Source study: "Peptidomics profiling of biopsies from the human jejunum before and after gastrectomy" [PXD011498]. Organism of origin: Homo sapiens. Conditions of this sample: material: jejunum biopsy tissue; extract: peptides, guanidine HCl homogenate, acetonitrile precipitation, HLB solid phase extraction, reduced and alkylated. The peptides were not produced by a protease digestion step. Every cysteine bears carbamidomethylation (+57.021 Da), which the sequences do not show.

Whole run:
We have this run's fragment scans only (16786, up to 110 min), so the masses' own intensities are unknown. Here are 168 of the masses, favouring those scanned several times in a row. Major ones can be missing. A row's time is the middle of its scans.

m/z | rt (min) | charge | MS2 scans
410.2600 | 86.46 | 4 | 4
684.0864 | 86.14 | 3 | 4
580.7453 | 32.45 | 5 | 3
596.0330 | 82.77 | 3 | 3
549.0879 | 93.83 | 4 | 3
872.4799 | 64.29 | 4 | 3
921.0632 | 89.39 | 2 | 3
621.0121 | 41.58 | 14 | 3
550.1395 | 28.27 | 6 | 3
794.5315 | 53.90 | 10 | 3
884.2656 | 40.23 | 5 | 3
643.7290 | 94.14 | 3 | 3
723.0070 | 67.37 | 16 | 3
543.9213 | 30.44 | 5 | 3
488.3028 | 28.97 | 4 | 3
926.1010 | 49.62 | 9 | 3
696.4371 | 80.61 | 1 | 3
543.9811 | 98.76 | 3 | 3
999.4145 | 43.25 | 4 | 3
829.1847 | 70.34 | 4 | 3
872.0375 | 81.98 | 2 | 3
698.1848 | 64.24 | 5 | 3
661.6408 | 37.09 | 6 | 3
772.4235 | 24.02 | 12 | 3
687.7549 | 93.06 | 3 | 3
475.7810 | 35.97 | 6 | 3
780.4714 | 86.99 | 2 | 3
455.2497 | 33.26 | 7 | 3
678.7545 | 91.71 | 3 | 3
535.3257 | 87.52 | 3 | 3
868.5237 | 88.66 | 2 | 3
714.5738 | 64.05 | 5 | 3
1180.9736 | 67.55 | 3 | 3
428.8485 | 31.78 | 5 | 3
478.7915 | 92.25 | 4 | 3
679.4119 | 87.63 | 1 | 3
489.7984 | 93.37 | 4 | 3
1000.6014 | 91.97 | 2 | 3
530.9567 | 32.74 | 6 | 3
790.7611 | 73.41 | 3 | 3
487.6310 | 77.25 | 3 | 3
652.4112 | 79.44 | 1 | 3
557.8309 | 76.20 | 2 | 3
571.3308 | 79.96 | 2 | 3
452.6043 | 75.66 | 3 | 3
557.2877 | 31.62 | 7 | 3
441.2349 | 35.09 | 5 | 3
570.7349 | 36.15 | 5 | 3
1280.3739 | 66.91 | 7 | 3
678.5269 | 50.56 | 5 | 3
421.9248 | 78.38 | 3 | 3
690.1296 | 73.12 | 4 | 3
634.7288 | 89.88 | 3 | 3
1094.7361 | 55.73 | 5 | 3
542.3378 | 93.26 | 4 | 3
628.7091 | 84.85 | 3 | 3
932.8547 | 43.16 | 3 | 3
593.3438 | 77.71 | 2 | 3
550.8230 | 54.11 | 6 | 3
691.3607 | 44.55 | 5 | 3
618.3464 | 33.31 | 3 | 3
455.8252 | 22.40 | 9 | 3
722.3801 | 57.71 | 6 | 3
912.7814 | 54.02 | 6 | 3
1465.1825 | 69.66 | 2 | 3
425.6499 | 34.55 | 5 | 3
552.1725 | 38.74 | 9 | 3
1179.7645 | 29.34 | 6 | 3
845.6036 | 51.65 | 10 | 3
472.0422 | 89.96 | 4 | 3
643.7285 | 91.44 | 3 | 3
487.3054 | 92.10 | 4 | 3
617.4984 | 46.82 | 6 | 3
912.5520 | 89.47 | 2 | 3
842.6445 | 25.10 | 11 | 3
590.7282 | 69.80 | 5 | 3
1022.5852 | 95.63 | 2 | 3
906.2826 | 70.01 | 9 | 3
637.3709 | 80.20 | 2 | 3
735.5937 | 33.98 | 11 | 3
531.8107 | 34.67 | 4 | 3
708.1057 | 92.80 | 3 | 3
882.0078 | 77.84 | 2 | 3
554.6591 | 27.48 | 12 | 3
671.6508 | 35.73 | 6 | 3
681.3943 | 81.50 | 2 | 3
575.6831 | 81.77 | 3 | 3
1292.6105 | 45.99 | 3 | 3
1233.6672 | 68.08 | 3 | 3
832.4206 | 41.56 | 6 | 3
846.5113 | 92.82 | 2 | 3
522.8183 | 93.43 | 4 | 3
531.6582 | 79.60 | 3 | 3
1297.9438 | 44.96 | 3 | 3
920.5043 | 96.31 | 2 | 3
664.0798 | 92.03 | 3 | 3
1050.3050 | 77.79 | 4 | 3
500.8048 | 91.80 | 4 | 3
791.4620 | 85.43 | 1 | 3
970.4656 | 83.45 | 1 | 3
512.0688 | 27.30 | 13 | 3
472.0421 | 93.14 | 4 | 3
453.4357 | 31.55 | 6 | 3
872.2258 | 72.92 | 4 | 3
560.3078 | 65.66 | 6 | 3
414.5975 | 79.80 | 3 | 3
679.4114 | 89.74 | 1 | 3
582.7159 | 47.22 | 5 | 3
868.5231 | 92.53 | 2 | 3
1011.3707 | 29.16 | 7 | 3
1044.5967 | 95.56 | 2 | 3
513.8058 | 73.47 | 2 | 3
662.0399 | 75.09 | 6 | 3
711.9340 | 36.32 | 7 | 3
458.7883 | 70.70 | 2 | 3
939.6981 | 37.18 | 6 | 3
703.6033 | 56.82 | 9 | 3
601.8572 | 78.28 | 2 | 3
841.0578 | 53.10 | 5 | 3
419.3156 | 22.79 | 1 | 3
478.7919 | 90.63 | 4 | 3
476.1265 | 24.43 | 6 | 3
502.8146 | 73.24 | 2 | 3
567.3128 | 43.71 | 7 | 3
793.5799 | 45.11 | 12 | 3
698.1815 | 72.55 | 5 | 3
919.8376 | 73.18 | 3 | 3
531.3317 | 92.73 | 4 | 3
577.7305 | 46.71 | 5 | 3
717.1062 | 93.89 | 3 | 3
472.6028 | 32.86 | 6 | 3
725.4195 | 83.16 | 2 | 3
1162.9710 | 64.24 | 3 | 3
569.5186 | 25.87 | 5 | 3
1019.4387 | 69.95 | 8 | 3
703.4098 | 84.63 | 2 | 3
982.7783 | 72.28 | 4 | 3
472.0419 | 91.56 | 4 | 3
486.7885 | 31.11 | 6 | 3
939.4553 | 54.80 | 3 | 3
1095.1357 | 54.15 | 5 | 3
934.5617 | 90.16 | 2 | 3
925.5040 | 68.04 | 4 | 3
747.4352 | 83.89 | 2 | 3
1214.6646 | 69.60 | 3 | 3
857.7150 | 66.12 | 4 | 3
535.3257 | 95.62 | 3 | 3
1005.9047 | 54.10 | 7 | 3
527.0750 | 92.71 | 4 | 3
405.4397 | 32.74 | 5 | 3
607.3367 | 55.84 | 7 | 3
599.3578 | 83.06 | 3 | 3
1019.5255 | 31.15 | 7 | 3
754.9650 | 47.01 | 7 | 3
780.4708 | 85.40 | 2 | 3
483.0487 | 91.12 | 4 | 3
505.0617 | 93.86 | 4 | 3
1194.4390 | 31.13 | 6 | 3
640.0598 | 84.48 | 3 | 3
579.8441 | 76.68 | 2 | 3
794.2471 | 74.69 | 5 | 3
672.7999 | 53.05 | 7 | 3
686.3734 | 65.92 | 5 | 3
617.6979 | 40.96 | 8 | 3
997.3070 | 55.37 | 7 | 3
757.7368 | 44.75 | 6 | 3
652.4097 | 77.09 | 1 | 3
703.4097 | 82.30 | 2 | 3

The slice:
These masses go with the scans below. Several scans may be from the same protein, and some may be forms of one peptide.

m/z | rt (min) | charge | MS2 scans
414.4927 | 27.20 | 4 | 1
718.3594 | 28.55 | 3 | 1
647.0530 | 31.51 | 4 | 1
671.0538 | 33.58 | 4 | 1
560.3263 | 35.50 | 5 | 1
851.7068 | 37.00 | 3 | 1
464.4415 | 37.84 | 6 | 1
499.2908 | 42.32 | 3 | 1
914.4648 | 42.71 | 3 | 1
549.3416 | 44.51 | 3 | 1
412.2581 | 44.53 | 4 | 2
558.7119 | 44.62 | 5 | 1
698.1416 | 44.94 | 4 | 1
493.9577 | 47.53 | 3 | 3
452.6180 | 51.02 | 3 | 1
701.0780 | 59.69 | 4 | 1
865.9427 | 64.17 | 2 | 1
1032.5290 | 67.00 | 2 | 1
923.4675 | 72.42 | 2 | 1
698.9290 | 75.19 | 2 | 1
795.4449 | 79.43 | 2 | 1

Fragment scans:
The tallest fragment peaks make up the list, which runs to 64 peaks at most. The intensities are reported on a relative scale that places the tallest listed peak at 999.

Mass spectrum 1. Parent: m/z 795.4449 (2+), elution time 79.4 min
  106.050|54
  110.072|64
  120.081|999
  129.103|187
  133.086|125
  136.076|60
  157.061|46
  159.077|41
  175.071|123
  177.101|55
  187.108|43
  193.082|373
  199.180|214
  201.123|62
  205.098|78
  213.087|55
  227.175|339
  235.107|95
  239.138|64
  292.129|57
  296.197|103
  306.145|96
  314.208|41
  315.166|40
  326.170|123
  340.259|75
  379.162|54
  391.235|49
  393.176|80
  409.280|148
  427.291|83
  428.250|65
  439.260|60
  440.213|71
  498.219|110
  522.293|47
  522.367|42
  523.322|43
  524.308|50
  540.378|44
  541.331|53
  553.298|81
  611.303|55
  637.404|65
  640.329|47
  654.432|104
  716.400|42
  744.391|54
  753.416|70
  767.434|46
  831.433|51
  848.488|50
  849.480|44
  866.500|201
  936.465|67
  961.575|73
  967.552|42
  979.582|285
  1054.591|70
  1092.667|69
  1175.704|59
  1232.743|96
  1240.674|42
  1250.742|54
Peak labels: y1 106.050, y2 193.082, y5 498.219, y6 611.303, y9 936.465, b2 227.175, b3 340.259, b4 427.291, b5 540.378, b8 866.500, b9 979.582, b10 1092.667, b12 1250.742, y2-H2O 175.071, y4-H2O 379.162, b4-H2O 409.280, b5-H2O 522.367, b8-H2O 848.488, b9-H2O 961.575, b11-H2O 1175.704, a2 199.180, internal TG 159.077, internal GF-CO 177.101, internal LS 201.123, internal GF 205.098, internal PD 213.087, internal FS 235.107, internal GFS 292.129, internal LLS-H2O 296.197, internal TGF 306.145, internal LLS 314.208, internal SLN 315.166, internal PDI 326.170, internal TGFS 393.176, internal LSLN 428.250, internal LNPD 440.213, imm(F) 120.081
Peptide matches:
  LLLSLNPDIITGFSS (99%)

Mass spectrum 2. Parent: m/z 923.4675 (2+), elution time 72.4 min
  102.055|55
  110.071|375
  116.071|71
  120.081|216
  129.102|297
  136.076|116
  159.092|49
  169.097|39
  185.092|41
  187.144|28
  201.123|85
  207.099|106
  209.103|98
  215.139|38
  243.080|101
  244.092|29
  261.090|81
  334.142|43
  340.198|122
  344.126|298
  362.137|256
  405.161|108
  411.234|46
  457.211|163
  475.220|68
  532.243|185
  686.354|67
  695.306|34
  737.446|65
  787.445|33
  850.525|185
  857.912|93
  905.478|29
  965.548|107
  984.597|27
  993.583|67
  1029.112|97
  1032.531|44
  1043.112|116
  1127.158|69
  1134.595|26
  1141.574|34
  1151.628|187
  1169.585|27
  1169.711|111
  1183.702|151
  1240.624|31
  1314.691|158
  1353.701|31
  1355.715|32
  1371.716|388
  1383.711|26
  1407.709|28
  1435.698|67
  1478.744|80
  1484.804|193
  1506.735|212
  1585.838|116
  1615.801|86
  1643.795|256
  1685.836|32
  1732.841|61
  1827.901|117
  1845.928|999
Peak labels: y3 340.198, y4 411.234, y7 737.446, y8 850.525, y9 965.548, y10 1151.628, y11 1314.691, y12 1371.716, y12++ 686.354, y13 1484.804, y14 1585.838, b2 261.090, b3 362.137, b4 475.220, b5 532.243, b6 695.306, b12 1435.698, b13 1506.735, b14 1643.795, b15++ 857.912, y10-NH3 1134.595, y12-H2O 1353.701, b2-H2O 243.080, b3-H2O 344.126, b4-H2O 457.211, a1 102.055, a3 334.142, a12 1407.709, a13 1478.744, a14 1615.801, parent 1845.928, internal TL-CO 187.144, internal AH 209.103, internal TL 215.139, imm(H) 110.071, imm(Y) 136.076, imm(W) 159.092
Peptide matches:
  (+42.01)-SMTLGYWDIRGLAHAI (99%)

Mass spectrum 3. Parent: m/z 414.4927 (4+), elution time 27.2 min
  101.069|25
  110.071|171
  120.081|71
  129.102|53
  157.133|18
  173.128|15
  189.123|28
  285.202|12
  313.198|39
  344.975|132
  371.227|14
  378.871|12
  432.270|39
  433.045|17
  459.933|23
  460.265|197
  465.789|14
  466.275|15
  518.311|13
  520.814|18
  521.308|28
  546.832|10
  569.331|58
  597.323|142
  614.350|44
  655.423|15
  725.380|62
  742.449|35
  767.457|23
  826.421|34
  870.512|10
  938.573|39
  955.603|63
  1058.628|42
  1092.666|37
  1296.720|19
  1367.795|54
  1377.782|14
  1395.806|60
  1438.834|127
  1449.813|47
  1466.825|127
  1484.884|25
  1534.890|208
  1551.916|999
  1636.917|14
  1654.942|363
Peak labels: y2 189.123, y9++ 465.789, y10 1058.628, b3 313.198, b4 460.265, b5 597.323, b6 725.380, b7 826.421, b11 1296.720, b12 1395.806, b13 1466.825, y10-H2O++ 520.814, y10-NH3++ 521.308, b12-H2O 1377.782, b13-NH3 1449.813, a3 285.202, a4 432.270, a5 569.331, a12 1367.795, a13 1438.834, parent 1654.942, imm(Q) 101.069, imm(H) 110.071, imm(F) 120.081
Peptide matches:
  RGVFHQTVSRKVALG (99%)

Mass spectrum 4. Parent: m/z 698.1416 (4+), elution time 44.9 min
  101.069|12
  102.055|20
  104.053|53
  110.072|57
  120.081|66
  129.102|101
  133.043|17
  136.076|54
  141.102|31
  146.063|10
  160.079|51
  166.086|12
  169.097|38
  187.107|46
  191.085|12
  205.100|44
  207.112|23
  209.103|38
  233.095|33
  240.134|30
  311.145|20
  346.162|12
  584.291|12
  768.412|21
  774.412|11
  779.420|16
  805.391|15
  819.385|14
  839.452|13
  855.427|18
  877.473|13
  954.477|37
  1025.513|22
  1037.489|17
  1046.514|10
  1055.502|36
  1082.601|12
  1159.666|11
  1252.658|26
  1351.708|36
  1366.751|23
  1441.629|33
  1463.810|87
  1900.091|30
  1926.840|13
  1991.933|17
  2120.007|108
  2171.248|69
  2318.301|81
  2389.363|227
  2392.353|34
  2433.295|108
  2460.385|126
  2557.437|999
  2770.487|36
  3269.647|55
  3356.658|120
Peak labels: y1 166.086, y15 1900.091, y18 2171.248, y19 2318.301, y19++ 1159.666, y20 2389.363, y21 2460.385, y22 2557.437, b2 233.095, a2 205.100, internal PA-CO 141.102, internal PA 169.097, internal PAA 240.134, imm(Q) 101.069, imm(E) 102.055, imm(M) 104.053, imm(F) 120.081
Peptide matches:
  MTPAAFSALPRWKQQNLKKEKGLF (90%)

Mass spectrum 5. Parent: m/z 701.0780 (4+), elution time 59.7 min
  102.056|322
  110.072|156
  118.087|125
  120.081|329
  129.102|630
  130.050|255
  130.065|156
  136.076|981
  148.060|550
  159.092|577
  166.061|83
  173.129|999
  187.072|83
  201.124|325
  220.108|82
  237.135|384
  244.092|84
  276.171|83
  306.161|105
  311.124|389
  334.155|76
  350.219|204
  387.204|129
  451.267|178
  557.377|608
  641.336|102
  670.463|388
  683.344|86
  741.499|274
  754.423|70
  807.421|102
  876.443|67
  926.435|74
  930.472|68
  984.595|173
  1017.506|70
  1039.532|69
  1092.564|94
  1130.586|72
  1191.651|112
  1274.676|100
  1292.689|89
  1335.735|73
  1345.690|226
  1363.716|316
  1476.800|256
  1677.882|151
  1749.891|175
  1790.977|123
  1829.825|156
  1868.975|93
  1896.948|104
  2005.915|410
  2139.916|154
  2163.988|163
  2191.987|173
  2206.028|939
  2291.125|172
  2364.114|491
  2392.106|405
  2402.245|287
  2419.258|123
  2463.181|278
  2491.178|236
Peak labels: y1 148.060, y2 311.124, y17 2139.916, b2 201.124, b3 387.204, b8 1017.506, b9 1130.586, b18 2206.028, b19 2392.106, b20 2491.178, y1-H2O 130.050, a2 173.129, a19 2364.114, a20 2463.181, internal FK 276.171, internal WF-CO 306.161, internal WF 334.155, imm(E) 102.056, imm(H) 110.072, imm(F) 120.081, imm(Y) 136.076, imm(W) 159.092
Peptide matches:
  SLWFKPEELVDYKSCAHDWVYE (90%)

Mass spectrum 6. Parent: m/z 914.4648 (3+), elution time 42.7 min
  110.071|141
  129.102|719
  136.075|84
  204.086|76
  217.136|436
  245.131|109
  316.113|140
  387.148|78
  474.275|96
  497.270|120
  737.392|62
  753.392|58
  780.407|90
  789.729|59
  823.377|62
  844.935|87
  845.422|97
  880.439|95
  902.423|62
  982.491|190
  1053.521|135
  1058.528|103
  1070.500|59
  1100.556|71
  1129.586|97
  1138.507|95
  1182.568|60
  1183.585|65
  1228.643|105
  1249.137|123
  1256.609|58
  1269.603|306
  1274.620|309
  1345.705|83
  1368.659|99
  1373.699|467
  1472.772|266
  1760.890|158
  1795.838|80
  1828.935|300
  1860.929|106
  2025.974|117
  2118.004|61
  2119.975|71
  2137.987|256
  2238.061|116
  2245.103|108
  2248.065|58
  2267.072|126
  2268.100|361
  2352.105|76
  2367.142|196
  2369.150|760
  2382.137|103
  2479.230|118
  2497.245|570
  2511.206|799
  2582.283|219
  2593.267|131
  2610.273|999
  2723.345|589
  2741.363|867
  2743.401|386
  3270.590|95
Peak labels: y4 497.270, y6 753.392, y8 982.491, y9 1053.521, y10 1182.568, y11 1269.603, y12 1368.659, y18 2025.974, y20 2268.100, y21 2369.150, y22 2497.245, b2 245.131, b4 474.275, b12 1373.699, b13 1472.772, b14++ 780.407, b16++ 880.439, b17 1860.929, b20 2245.103, b22 2511.206, b23 2610.273, y19-NH3 2137.987, y21-NH3 2352.105, y22-H2O 2479.230, b23-NH3 2593.267, a2 217.136, a12 1345.705, a23 2582.283, parent 2741.363, imm(H) 110.071
Peptide matches:
  MIKTIETRDGEVVSEATQQQHEVL (99%)

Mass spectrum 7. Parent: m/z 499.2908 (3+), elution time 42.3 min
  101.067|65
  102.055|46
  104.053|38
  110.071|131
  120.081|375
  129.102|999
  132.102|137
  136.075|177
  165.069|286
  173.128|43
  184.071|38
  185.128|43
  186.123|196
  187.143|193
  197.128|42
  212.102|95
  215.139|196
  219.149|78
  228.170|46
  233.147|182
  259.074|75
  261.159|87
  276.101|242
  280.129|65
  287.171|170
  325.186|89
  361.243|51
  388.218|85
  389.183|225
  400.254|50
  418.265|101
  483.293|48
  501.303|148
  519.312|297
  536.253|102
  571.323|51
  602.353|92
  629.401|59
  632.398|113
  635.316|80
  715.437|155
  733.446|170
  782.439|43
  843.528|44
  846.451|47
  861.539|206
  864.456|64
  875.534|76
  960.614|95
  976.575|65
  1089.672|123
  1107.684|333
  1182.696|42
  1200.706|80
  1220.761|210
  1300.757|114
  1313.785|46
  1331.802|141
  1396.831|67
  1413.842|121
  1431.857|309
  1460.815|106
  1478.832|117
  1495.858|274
Peak labels: y1 132.102, y2 233.147, y3 361.243, y4 418.265, y5 519.312, y6 632.398, y7 733.446, y8 861.539, y9 960.614, y10 1107.684, y11 1220.761, b2 276.101, b3 389.183, b4 536.253, b5 635.316, b7 864.456, y2-H2O 215.139, y4-H2O 400.254, y5-H2O 501.303, y7-H2O 715.437, y8-H2O 843.528, y10-H2O 1089.672, y12-NH3 1331.802, b2-CH4SO 212.102, b2-NH3 259.074, b3-CH4SO 325.186, b5-CH4SO 571.323, b7-H2O 846.451, b12-CH4SO 1300.757, parent 1495.858, internal GK 186.123, internal VK 228.170, internal IF 261.159, internal TGK 287.171, internal TGKT 388.218, imm(M) 104.053, imm(F) 120.081
Peptide matches:
  M(+15.99)QIFVKTLTGKTI (99%)

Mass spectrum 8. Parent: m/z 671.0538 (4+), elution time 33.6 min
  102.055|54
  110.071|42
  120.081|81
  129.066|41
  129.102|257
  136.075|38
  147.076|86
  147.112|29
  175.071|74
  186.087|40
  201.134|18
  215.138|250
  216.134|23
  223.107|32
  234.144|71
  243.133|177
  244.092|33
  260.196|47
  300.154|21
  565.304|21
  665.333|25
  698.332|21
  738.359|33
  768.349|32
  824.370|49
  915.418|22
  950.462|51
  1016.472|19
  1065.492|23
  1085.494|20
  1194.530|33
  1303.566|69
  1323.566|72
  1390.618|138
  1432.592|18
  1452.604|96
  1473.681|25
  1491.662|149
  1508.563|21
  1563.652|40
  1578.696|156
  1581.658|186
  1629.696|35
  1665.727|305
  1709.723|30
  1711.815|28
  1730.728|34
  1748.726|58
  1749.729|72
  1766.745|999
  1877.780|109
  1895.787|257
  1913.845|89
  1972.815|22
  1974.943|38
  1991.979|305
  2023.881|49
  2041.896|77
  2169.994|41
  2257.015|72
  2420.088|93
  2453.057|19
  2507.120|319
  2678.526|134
Peak labels: y1 147.112, y2 234.144, y6 698.332, y12 1390.618, y13 1491.662, y14 1578.696, y15 1665.727, y17 1913.845, y18 2041.896, y19 2169.994, y19++ 1085.494, y20 2257.015, y21 2420.088, y22 2507.120, b2 175.071, b7 768.349, b8 915.418, b9 1016.472, y1-H2O 129.102, y2-H2O 216.134, y15-H2O++ 824.370, y18-H2O 2023.881, b3-H2O 244.092, a2 147.076, imm(E) 102.055, imm(F) 120.081, imm(Y) 136.075
Peptide matches:
  SSSYSKQFTSSTSYNRGDSTFESK (99%)

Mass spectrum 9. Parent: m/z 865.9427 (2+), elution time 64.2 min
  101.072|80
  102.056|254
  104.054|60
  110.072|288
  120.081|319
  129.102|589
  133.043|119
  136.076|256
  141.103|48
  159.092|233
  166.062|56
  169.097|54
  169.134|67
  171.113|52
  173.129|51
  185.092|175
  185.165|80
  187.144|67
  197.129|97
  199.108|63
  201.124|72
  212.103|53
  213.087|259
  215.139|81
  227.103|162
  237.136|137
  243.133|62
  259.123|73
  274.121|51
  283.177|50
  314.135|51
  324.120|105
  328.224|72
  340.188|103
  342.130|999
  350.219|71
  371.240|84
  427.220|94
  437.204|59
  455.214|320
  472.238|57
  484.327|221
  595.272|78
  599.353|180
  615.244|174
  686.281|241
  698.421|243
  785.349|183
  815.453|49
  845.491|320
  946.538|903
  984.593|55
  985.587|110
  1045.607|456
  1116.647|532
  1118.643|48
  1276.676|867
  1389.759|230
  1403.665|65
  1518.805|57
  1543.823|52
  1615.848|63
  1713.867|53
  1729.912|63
Peak labels: y3 328.224, y4 484.327, y5 599.353, y6 698.421, y7 845.491, y8 946.538, y9 1045.607, y10 1116.647, y11 1276.676, y12 1389.759, y13 1518.805, y14 1615.848, b2 213.087, b3 342.130, b4 455.214, b5 615.244, b6 686.281, b7 785.349, b12 1403.665, b3-H2O 324.120, b4-H2O 437.204, a2 185.092, a3 314.135, a4 427.220, internal PV-CO 169.134, internal AV 171.113, internal VT-CO 173.129, internal PV 197.129, internal PE-CO 199.108, internal VT 201.124, internal EL-CO 215.139, internal PE 227.103, internal EL 243.133, internal LC 274.121, internal PEL 340.188, imm(E) 102.056, imm(F) 120.081, imm(C(cam)) 133.043
Peptide matches:
  DPELCAVTFVDRPVI (99%)

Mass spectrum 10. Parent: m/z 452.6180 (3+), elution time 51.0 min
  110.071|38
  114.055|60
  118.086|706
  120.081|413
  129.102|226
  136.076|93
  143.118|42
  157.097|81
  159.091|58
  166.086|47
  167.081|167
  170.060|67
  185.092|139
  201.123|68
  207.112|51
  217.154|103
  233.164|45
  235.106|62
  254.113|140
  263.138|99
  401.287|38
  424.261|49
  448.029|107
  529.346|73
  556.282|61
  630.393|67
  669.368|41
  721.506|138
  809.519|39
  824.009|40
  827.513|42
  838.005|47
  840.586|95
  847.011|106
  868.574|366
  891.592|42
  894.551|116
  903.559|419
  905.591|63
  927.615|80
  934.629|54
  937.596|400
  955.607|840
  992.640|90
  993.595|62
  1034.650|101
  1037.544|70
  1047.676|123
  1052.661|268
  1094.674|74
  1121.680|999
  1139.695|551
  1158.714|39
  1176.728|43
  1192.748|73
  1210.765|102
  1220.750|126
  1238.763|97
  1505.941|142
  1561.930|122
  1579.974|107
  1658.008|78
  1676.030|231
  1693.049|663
Peak labels: y1 118.086, y2 217.154, b6 721.506, b7 868.574, b8 955.607, b9 1052.661, b10 1139.695, b11 1238.763, b8-H2O 937.596, b9-H2O 1034.650, b10-H2O 1121.680, b11-H2O 1220.750, a7 840.586, a8 927.615, a11 1210.765, internal SP-CO 157.097, internal SP-H2O 167.081, internal SP 185.092, internal FS-CO 207.112, internal FS 235.106, imm(F) 120.081
Peptide matches:
  KPRLLLFSPSVV (99%)

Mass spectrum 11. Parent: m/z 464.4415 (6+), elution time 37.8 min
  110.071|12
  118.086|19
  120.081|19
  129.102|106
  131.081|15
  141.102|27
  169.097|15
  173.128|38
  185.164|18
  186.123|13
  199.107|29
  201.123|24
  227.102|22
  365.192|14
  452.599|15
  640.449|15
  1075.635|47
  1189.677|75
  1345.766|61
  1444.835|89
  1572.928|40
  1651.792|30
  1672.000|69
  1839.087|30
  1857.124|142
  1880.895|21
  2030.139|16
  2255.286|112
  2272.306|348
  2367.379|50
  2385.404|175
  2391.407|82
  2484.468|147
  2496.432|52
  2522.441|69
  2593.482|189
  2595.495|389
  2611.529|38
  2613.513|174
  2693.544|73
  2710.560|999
Peak labels: y1 118.086, y19 2272.306, y20 2385.404, y21 2484.468, y22 2613.513, y23 2710.560, y23^6 452.599, b2 169.097, b22 2593.482, y17-NH3 2030.139, y19-NH3 2255.286, y22-H2O 2595.495, y23-NH3 2693.544, a2 141.102, internal PE-CO 199.107, internal PE 227.102, imm(H) 110.071
Peptide matches:
  APEVLPKPRMRGLLARRLRNHMAV (90%)

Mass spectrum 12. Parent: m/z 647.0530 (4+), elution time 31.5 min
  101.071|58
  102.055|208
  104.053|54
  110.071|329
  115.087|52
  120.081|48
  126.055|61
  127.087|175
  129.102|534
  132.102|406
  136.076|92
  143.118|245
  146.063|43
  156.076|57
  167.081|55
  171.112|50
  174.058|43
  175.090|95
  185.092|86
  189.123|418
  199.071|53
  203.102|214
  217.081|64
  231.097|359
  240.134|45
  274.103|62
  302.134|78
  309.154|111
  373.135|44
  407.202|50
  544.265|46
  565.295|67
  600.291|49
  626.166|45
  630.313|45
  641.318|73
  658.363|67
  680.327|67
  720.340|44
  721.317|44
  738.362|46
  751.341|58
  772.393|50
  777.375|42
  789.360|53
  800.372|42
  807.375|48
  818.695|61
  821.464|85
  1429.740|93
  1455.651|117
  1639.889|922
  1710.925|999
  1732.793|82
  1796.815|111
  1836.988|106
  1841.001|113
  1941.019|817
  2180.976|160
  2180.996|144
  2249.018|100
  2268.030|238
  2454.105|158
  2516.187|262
Peak labels: y1 132.102, y2 189.123, y8 789.360, b10++ 565.295, b12++ 720.340, b15 1796.815, b19 2180.996, b20 2268.030, b22 2454.105, b22+++ 818.695, y2-H2O 171.112, a2 175.090, internal SEG 274.103, imm(Q) 101.071, imm(E) 102.055, imm(M) 104.053, imm(Y) 136.076
Peptide matches:
  AMKEGNQEKIYM(+15.99)KNDPSAESEGL (70%)
  AM(+15.99)KEGNQEKIYMKNDPSAESEGL (15%)
Localization is not certain.

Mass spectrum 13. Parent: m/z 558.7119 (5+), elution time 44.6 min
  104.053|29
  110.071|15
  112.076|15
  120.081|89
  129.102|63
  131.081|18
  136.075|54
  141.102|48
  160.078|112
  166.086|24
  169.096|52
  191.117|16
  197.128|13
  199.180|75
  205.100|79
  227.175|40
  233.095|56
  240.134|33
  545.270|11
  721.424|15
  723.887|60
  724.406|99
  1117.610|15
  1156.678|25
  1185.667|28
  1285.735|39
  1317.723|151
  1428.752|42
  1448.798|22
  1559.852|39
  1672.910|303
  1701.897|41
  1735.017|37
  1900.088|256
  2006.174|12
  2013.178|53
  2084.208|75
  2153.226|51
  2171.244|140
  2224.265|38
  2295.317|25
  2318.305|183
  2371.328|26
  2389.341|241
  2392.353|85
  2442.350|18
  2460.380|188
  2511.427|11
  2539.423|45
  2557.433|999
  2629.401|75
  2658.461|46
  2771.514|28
The same neutral mass as scan 4, at another charge and at about the same time. The peaks in common include that scan's b2, y1, y15, y18, y19, y20, y21 and y22.
Peak labels: y1 166.086, y6 721.424, y15 1900.088, y16 2013.178, y17 2084.208, y18 2171.244, y19 2318.305, y20 2389.341, y21 2460.380, y22 2557.433, y23 2658.461, b2 233.095, y18-H2O 2153.226, y20-H2O 2371.328, y22-H2O 2539.423, a2 205.100, internal PA-CO 141.102, internal PA 169.096, internal PAA 240.134, internal PAAFSA 545.270, imm(M) 104.053, imm(F) 120.081
Peptide matches:
  MTPAAFSALPRWKQQNLKKEKGLF (90%)

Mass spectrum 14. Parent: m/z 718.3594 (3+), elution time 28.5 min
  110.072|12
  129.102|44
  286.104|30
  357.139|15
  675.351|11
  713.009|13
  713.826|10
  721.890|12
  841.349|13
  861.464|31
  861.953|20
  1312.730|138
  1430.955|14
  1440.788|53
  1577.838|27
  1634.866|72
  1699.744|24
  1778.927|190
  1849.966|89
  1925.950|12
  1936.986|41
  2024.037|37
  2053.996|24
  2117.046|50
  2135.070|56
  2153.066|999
Peak labels: y12 1312.730, y13 1440.788, y14 1577.838, y15 1634.866, y16++ 861.464, y17 1778.927, y18 1849.966, y19 1936.986, y20 2024.037, b8++ 357.139, b9 841.349, b3-H2O 286.104, parent 2153.066, imm(H) 110.072
Peptide matches:
  (+42.01)-SSSAGSGHQPSQSRAIPTRTV (90%)

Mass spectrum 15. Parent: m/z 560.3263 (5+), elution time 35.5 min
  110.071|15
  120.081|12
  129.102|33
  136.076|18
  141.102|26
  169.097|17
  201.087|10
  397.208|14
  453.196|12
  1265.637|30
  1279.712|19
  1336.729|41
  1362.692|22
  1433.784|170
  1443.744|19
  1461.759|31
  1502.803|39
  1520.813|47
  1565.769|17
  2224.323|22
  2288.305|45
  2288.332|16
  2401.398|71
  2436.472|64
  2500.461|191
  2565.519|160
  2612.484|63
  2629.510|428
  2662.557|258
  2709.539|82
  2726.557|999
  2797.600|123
Peak labels: y19 2288.305, y20 2401.398, y21 2500.461, y22 2629.510, y23 2726.557, b2 169.097, b4 397.208, y19-CH4SO 2224.323, y21-CH4SO 2436.472, y22-CH4SO 2565.519, y22-NH3 2612.484, y23-CH4SO 2662.557, y23-NH3 2709.539, a2 141.102, parent 2797.600, imm(H) 110.071
Peptide matches:
  APEVLPKPRMRGLLARRLRNHM(+15.99)AV (30%)
  APEVLPKPRM(+15.99)RGLLARRLRNHMAV (30%)
Localization is not certain.

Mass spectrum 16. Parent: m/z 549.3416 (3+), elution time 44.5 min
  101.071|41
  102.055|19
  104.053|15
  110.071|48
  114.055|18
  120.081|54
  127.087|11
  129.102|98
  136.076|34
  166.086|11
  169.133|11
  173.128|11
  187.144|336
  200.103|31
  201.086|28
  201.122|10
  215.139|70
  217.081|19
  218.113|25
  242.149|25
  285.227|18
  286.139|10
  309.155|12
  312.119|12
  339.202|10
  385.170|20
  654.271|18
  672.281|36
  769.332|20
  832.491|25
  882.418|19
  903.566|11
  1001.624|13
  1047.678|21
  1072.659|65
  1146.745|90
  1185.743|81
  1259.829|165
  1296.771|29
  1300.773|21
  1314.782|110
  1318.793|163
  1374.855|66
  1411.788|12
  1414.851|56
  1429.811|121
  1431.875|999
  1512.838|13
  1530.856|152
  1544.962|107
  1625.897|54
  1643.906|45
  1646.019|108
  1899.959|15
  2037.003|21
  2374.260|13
Peak labels: y8 1047.678, y9 1146.745, y10 1259.829, y11 1374.855, y12 1431.875, y13 1544.962, b2 215.139, y12-NH3 1414.851, a2 187.144, parent 1646.019, internal IS-CO 173.128, internal IS 201.122, internal LGD 286.139, imm(F) 120.081
Peptide matches:
  TLGDIVFKRISKRI (90%)

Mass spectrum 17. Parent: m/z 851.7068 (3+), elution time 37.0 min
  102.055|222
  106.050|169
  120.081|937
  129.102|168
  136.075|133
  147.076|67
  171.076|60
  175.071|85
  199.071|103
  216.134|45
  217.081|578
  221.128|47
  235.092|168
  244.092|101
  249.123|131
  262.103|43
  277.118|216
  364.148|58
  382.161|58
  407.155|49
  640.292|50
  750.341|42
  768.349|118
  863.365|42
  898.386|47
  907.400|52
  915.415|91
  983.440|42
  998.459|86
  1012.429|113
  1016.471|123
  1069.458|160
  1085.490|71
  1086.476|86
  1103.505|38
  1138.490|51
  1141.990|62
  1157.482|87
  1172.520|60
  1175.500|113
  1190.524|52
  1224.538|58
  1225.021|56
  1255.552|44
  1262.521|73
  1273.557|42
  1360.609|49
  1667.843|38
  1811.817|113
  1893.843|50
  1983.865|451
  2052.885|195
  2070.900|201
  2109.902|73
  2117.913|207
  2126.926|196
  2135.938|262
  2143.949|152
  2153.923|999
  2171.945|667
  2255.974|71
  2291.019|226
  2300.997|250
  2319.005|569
Compared with scan 8, this peptide measures about 128.09 Da lighter. The peaks in common include scan 8's b2, b7, b8 and b9. Shifted by that mass: scan 8's y12 to 1262.521 (y11 here).
Peak labels: y1 106.050, y2 235.092, y3 382.161, y8 898.386, y9 1012.429, y10 1175.500, y11 1262.521, b2 175.071, b3 262.103, b6 640.292, b7 768.349, b8 915.415, b9 1016.471, b10 1103.505, b11 1190.524, b16 1811.817, b18 1983.865, b19 2070.900, b20 2171.945, b20++ 1086.476, b21 2319.005, b22++ 1224.538, y2-H2O 217.081, y3-H2O 364.148, y10-H2O 1157.482, y22-NH3++ 1225.021, b3-H2O 244.092, b4-H2O 407.155, b7-H2O 750.341, b9-H2O 998.459, b10-H2O 1085.490, b11-H2O 1172.520, b12-H2O 1273.557, b13-H2O 1360.609, b18-H2O++ 983.440, b19-H2O 2052.885, b20-H2O 2153.923, b21-H2O 2300.997, a2 147.076, a20 2143.949, a21 2291.019, internal SK 216.134, internal FT-CO 221.128, internal FT 249.123, internal FE 277.118, imm(E) 102.055, imm(F) 120.081, imm(Y) 136.075
Peptide matches:
  SSSYSKQFTSSTSYNRGDSTFES (99%)

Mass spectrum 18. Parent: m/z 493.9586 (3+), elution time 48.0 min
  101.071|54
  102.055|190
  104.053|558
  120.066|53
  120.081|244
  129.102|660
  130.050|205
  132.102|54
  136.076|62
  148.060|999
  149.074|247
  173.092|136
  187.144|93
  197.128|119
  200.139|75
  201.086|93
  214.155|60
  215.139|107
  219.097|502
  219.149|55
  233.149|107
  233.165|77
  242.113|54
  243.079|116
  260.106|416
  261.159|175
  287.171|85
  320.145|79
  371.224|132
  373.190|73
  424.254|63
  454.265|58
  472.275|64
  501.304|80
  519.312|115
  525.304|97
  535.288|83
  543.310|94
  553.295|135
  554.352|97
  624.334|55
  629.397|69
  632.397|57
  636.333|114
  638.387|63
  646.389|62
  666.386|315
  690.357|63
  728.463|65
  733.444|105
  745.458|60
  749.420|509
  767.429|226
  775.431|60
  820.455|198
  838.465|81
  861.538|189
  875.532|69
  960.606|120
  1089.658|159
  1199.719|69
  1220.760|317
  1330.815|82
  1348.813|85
Relative to scan 7, this peptide measures about 16.00 Da lighter. The peaks in common include that scan's y1, y2, y5, y6, y7, y8, y9 and y11. Shifted by that mass: scan 7's b2 to 260.106, b3 to 373.190.
Peak labels: y1 132.102, y2 233.149, y5 519.312, y6 632.397, y7 733.444, y8 861.538, y9 960.606, y11 1220.760, y12 1348.813, b2 260.106, b3 373.190, y2-H2O 215.139, y5-H2O 501.304, y10-H2O 1089.658, y12-H2O 1330.815, b2-NH3 243.079, b8-H2O++ 472.275, internal TGK 287.171, imm(Q) 101.071, imm(M) 104.053, imm(F) 120.081
Peptide matches:
  MQIFVKTLTGKTI (99%)

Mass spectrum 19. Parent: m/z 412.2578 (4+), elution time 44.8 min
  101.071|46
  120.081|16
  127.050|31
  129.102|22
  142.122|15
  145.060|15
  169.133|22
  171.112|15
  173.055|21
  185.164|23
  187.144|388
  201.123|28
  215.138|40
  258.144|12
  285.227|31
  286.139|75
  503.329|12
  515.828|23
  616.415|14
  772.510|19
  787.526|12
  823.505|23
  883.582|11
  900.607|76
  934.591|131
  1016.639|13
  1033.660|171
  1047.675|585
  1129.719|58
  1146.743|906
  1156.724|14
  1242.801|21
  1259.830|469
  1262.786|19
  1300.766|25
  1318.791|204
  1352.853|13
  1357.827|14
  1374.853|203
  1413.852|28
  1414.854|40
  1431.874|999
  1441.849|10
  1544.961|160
Same neutral mass as scan 16, in a different charge state and at about the same time. Recurring here: scan 16's b2, y8, y9, y10, y11, y12 and y13.
Peak labels: y4 503.329, y5 616.415, y6 772.510, y7 900.607, y8 1047.675, y9 1146.743, y10 1259.830, y11 1374.853, y12 1431.874, y13 1544.961, b2 215.138, y7-NH3 883.582, y8-NH3++ 515.828, y9-NH3 1129.719, y10-NH3 1242.801, y11-NH3 1357.827, y12-H2O 1413.852, y12-NH3 1414.854, a2 187.144, parent++ 823.505, internal GD-CO 145.060, internal LG 171.112, internal GD 173.055, internal IS 201.123, internal LGD 286.139, imm(F) 120.081
Peptide matches:
  TLGDIVFKRISKRI (99%)

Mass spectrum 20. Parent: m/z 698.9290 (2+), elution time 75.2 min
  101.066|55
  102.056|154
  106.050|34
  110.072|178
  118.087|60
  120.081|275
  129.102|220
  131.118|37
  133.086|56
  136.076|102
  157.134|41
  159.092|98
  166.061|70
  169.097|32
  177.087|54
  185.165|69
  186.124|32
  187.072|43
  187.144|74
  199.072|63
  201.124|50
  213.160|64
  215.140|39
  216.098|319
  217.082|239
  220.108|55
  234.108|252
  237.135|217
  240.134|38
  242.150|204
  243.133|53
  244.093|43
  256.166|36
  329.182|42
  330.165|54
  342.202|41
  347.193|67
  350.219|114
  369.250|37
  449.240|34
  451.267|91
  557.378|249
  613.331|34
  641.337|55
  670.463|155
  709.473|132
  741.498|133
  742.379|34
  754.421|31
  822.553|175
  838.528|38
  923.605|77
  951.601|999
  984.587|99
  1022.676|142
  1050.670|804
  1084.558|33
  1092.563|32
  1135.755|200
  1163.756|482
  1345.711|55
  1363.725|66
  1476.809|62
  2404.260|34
Peak labels: y1 106.050, y2 234.108, y3 347.193, b3 256.166, b4 369.250, b7 709.473, b8 822.553, b9 951.601, b10 1050.670, b11 1163.756, y2-H2O 216.098, y2-NH3 217.082, y3-H2O 329.182, y3-NH3 330.165, a9 923.605, a10 1022.676, a11 1135.755, internal VL-CO 185.165, internal VL 213.160, internal LE-CO 215.140, internal LQ 242.150, internal LE 243.133, internal LEV 342.202, imm(E) 102.056
Peptide matches:
  AAILRAILEVLQS (99%)

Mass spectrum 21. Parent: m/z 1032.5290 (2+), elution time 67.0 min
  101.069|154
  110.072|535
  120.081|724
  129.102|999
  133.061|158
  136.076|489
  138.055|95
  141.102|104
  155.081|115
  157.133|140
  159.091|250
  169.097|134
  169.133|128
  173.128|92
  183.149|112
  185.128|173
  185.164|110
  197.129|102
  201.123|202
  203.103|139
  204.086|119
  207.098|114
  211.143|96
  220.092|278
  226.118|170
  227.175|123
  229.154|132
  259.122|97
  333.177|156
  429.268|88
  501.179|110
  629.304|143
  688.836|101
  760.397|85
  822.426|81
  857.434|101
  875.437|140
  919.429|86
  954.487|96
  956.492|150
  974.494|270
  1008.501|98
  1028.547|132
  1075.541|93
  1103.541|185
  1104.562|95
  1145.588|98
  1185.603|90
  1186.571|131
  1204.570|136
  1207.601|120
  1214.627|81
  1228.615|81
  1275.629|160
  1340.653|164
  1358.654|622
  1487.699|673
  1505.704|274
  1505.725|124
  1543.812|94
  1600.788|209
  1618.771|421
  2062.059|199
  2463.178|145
Peak labels: y1 133.061, y2 220.092, y3 333.177, b2 185.128, b7 760.397, b8 875.437, b9 974.494, b10 1103.541, b11 1204.570, b12 1275.629, b13++ 688.836, b14 1505.704, b15 1618.771, b9-H2O 956.492, b11-H2O 1186.571, b12-H2O++ 629.304, b13-H2O 1358.654, b14-H2O 1487.699, b15-H2O 1600.788, b16-H2O++ 857.434, a2 157.133, a10 1075.541, internal LS-CO 173.128, internal LS 201.123, internal LL 227.175, imm(W) 159.091
Peptide matches:
  ALSSKSWDVETATELLLSN (99%)

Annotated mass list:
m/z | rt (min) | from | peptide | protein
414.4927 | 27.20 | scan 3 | RGVFHQTVSRKVALG | COL6A1
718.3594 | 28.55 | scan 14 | (+42.01)-SSSAGSGHQPSQSRAIPTRTV | EIF4EBP2
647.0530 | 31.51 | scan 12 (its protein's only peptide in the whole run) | AMKEGNQEKIYM(+15.99)KNDPSAESEGL (site uncertain) | MMAB (rests on one peptide)
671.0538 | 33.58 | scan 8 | SSSYSKQFTSSTSYNRGDSTFESK | FGA
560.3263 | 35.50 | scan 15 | APEVLPKPRMRGLLARRLRNHM(+15.99)AV (only a guess) | COX6C, if the peptide is right
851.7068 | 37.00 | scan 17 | SSSYSKQFTSSTSYNRGDSTFES | FGA
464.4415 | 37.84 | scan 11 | APEVLPKPRMRGLLARRLRNHMAV | COX6C
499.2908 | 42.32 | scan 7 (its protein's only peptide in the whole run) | M(+15.99)QIFVKTLTGKTI | UBA52 (or a close relative) (rests on one peptide)
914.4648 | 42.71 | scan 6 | MIKTIETRDGEVVSEATQQQHEVL | DES
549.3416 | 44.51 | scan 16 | TLGDIVFKRISKRI | FABP1
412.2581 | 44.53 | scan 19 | TLGDIVFKRISKRI | FABP1
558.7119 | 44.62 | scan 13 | MTPAAFSALPRWKQQNLKKEKGLF | VIL1
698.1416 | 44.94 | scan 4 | MTPAAFSALPRWKQQNLKKEKGLF | VIL1
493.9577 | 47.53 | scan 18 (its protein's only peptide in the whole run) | MQIFVKTLTGKTI | UBA52 (or a close relative) (rests on one peptide)
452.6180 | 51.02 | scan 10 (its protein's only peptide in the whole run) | KPRLLLFSPSVV | C4A (or a close relative) (rests on one peptide)
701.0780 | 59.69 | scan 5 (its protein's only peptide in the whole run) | SLWFKPEELVDYKSCAHDWVYE | NME2 (rests on one peptide)
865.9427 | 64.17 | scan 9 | DPELCAVTFVDRPVI | GLB1
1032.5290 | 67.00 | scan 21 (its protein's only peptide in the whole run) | ALSSKSWDVETATELLLSN | UBE2K (rests on one peptide)
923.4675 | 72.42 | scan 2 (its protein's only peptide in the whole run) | (+42.01)-SMTLGYWDIRGLAHAI | GSTM4 (rests on one peptide)
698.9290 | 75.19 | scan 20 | AAILRAILEVLQS | TKFC
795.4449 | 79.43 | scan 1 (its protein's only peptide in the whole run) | LLLSLNPDIITGFSS | MT-ND4 (rests on one peptide)

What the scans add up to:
- Scans 8 and 17: 2 peptides of Fibrinogen alpha chain (FGA, P02671). These scans cover residues 576-599 of its 866 residues.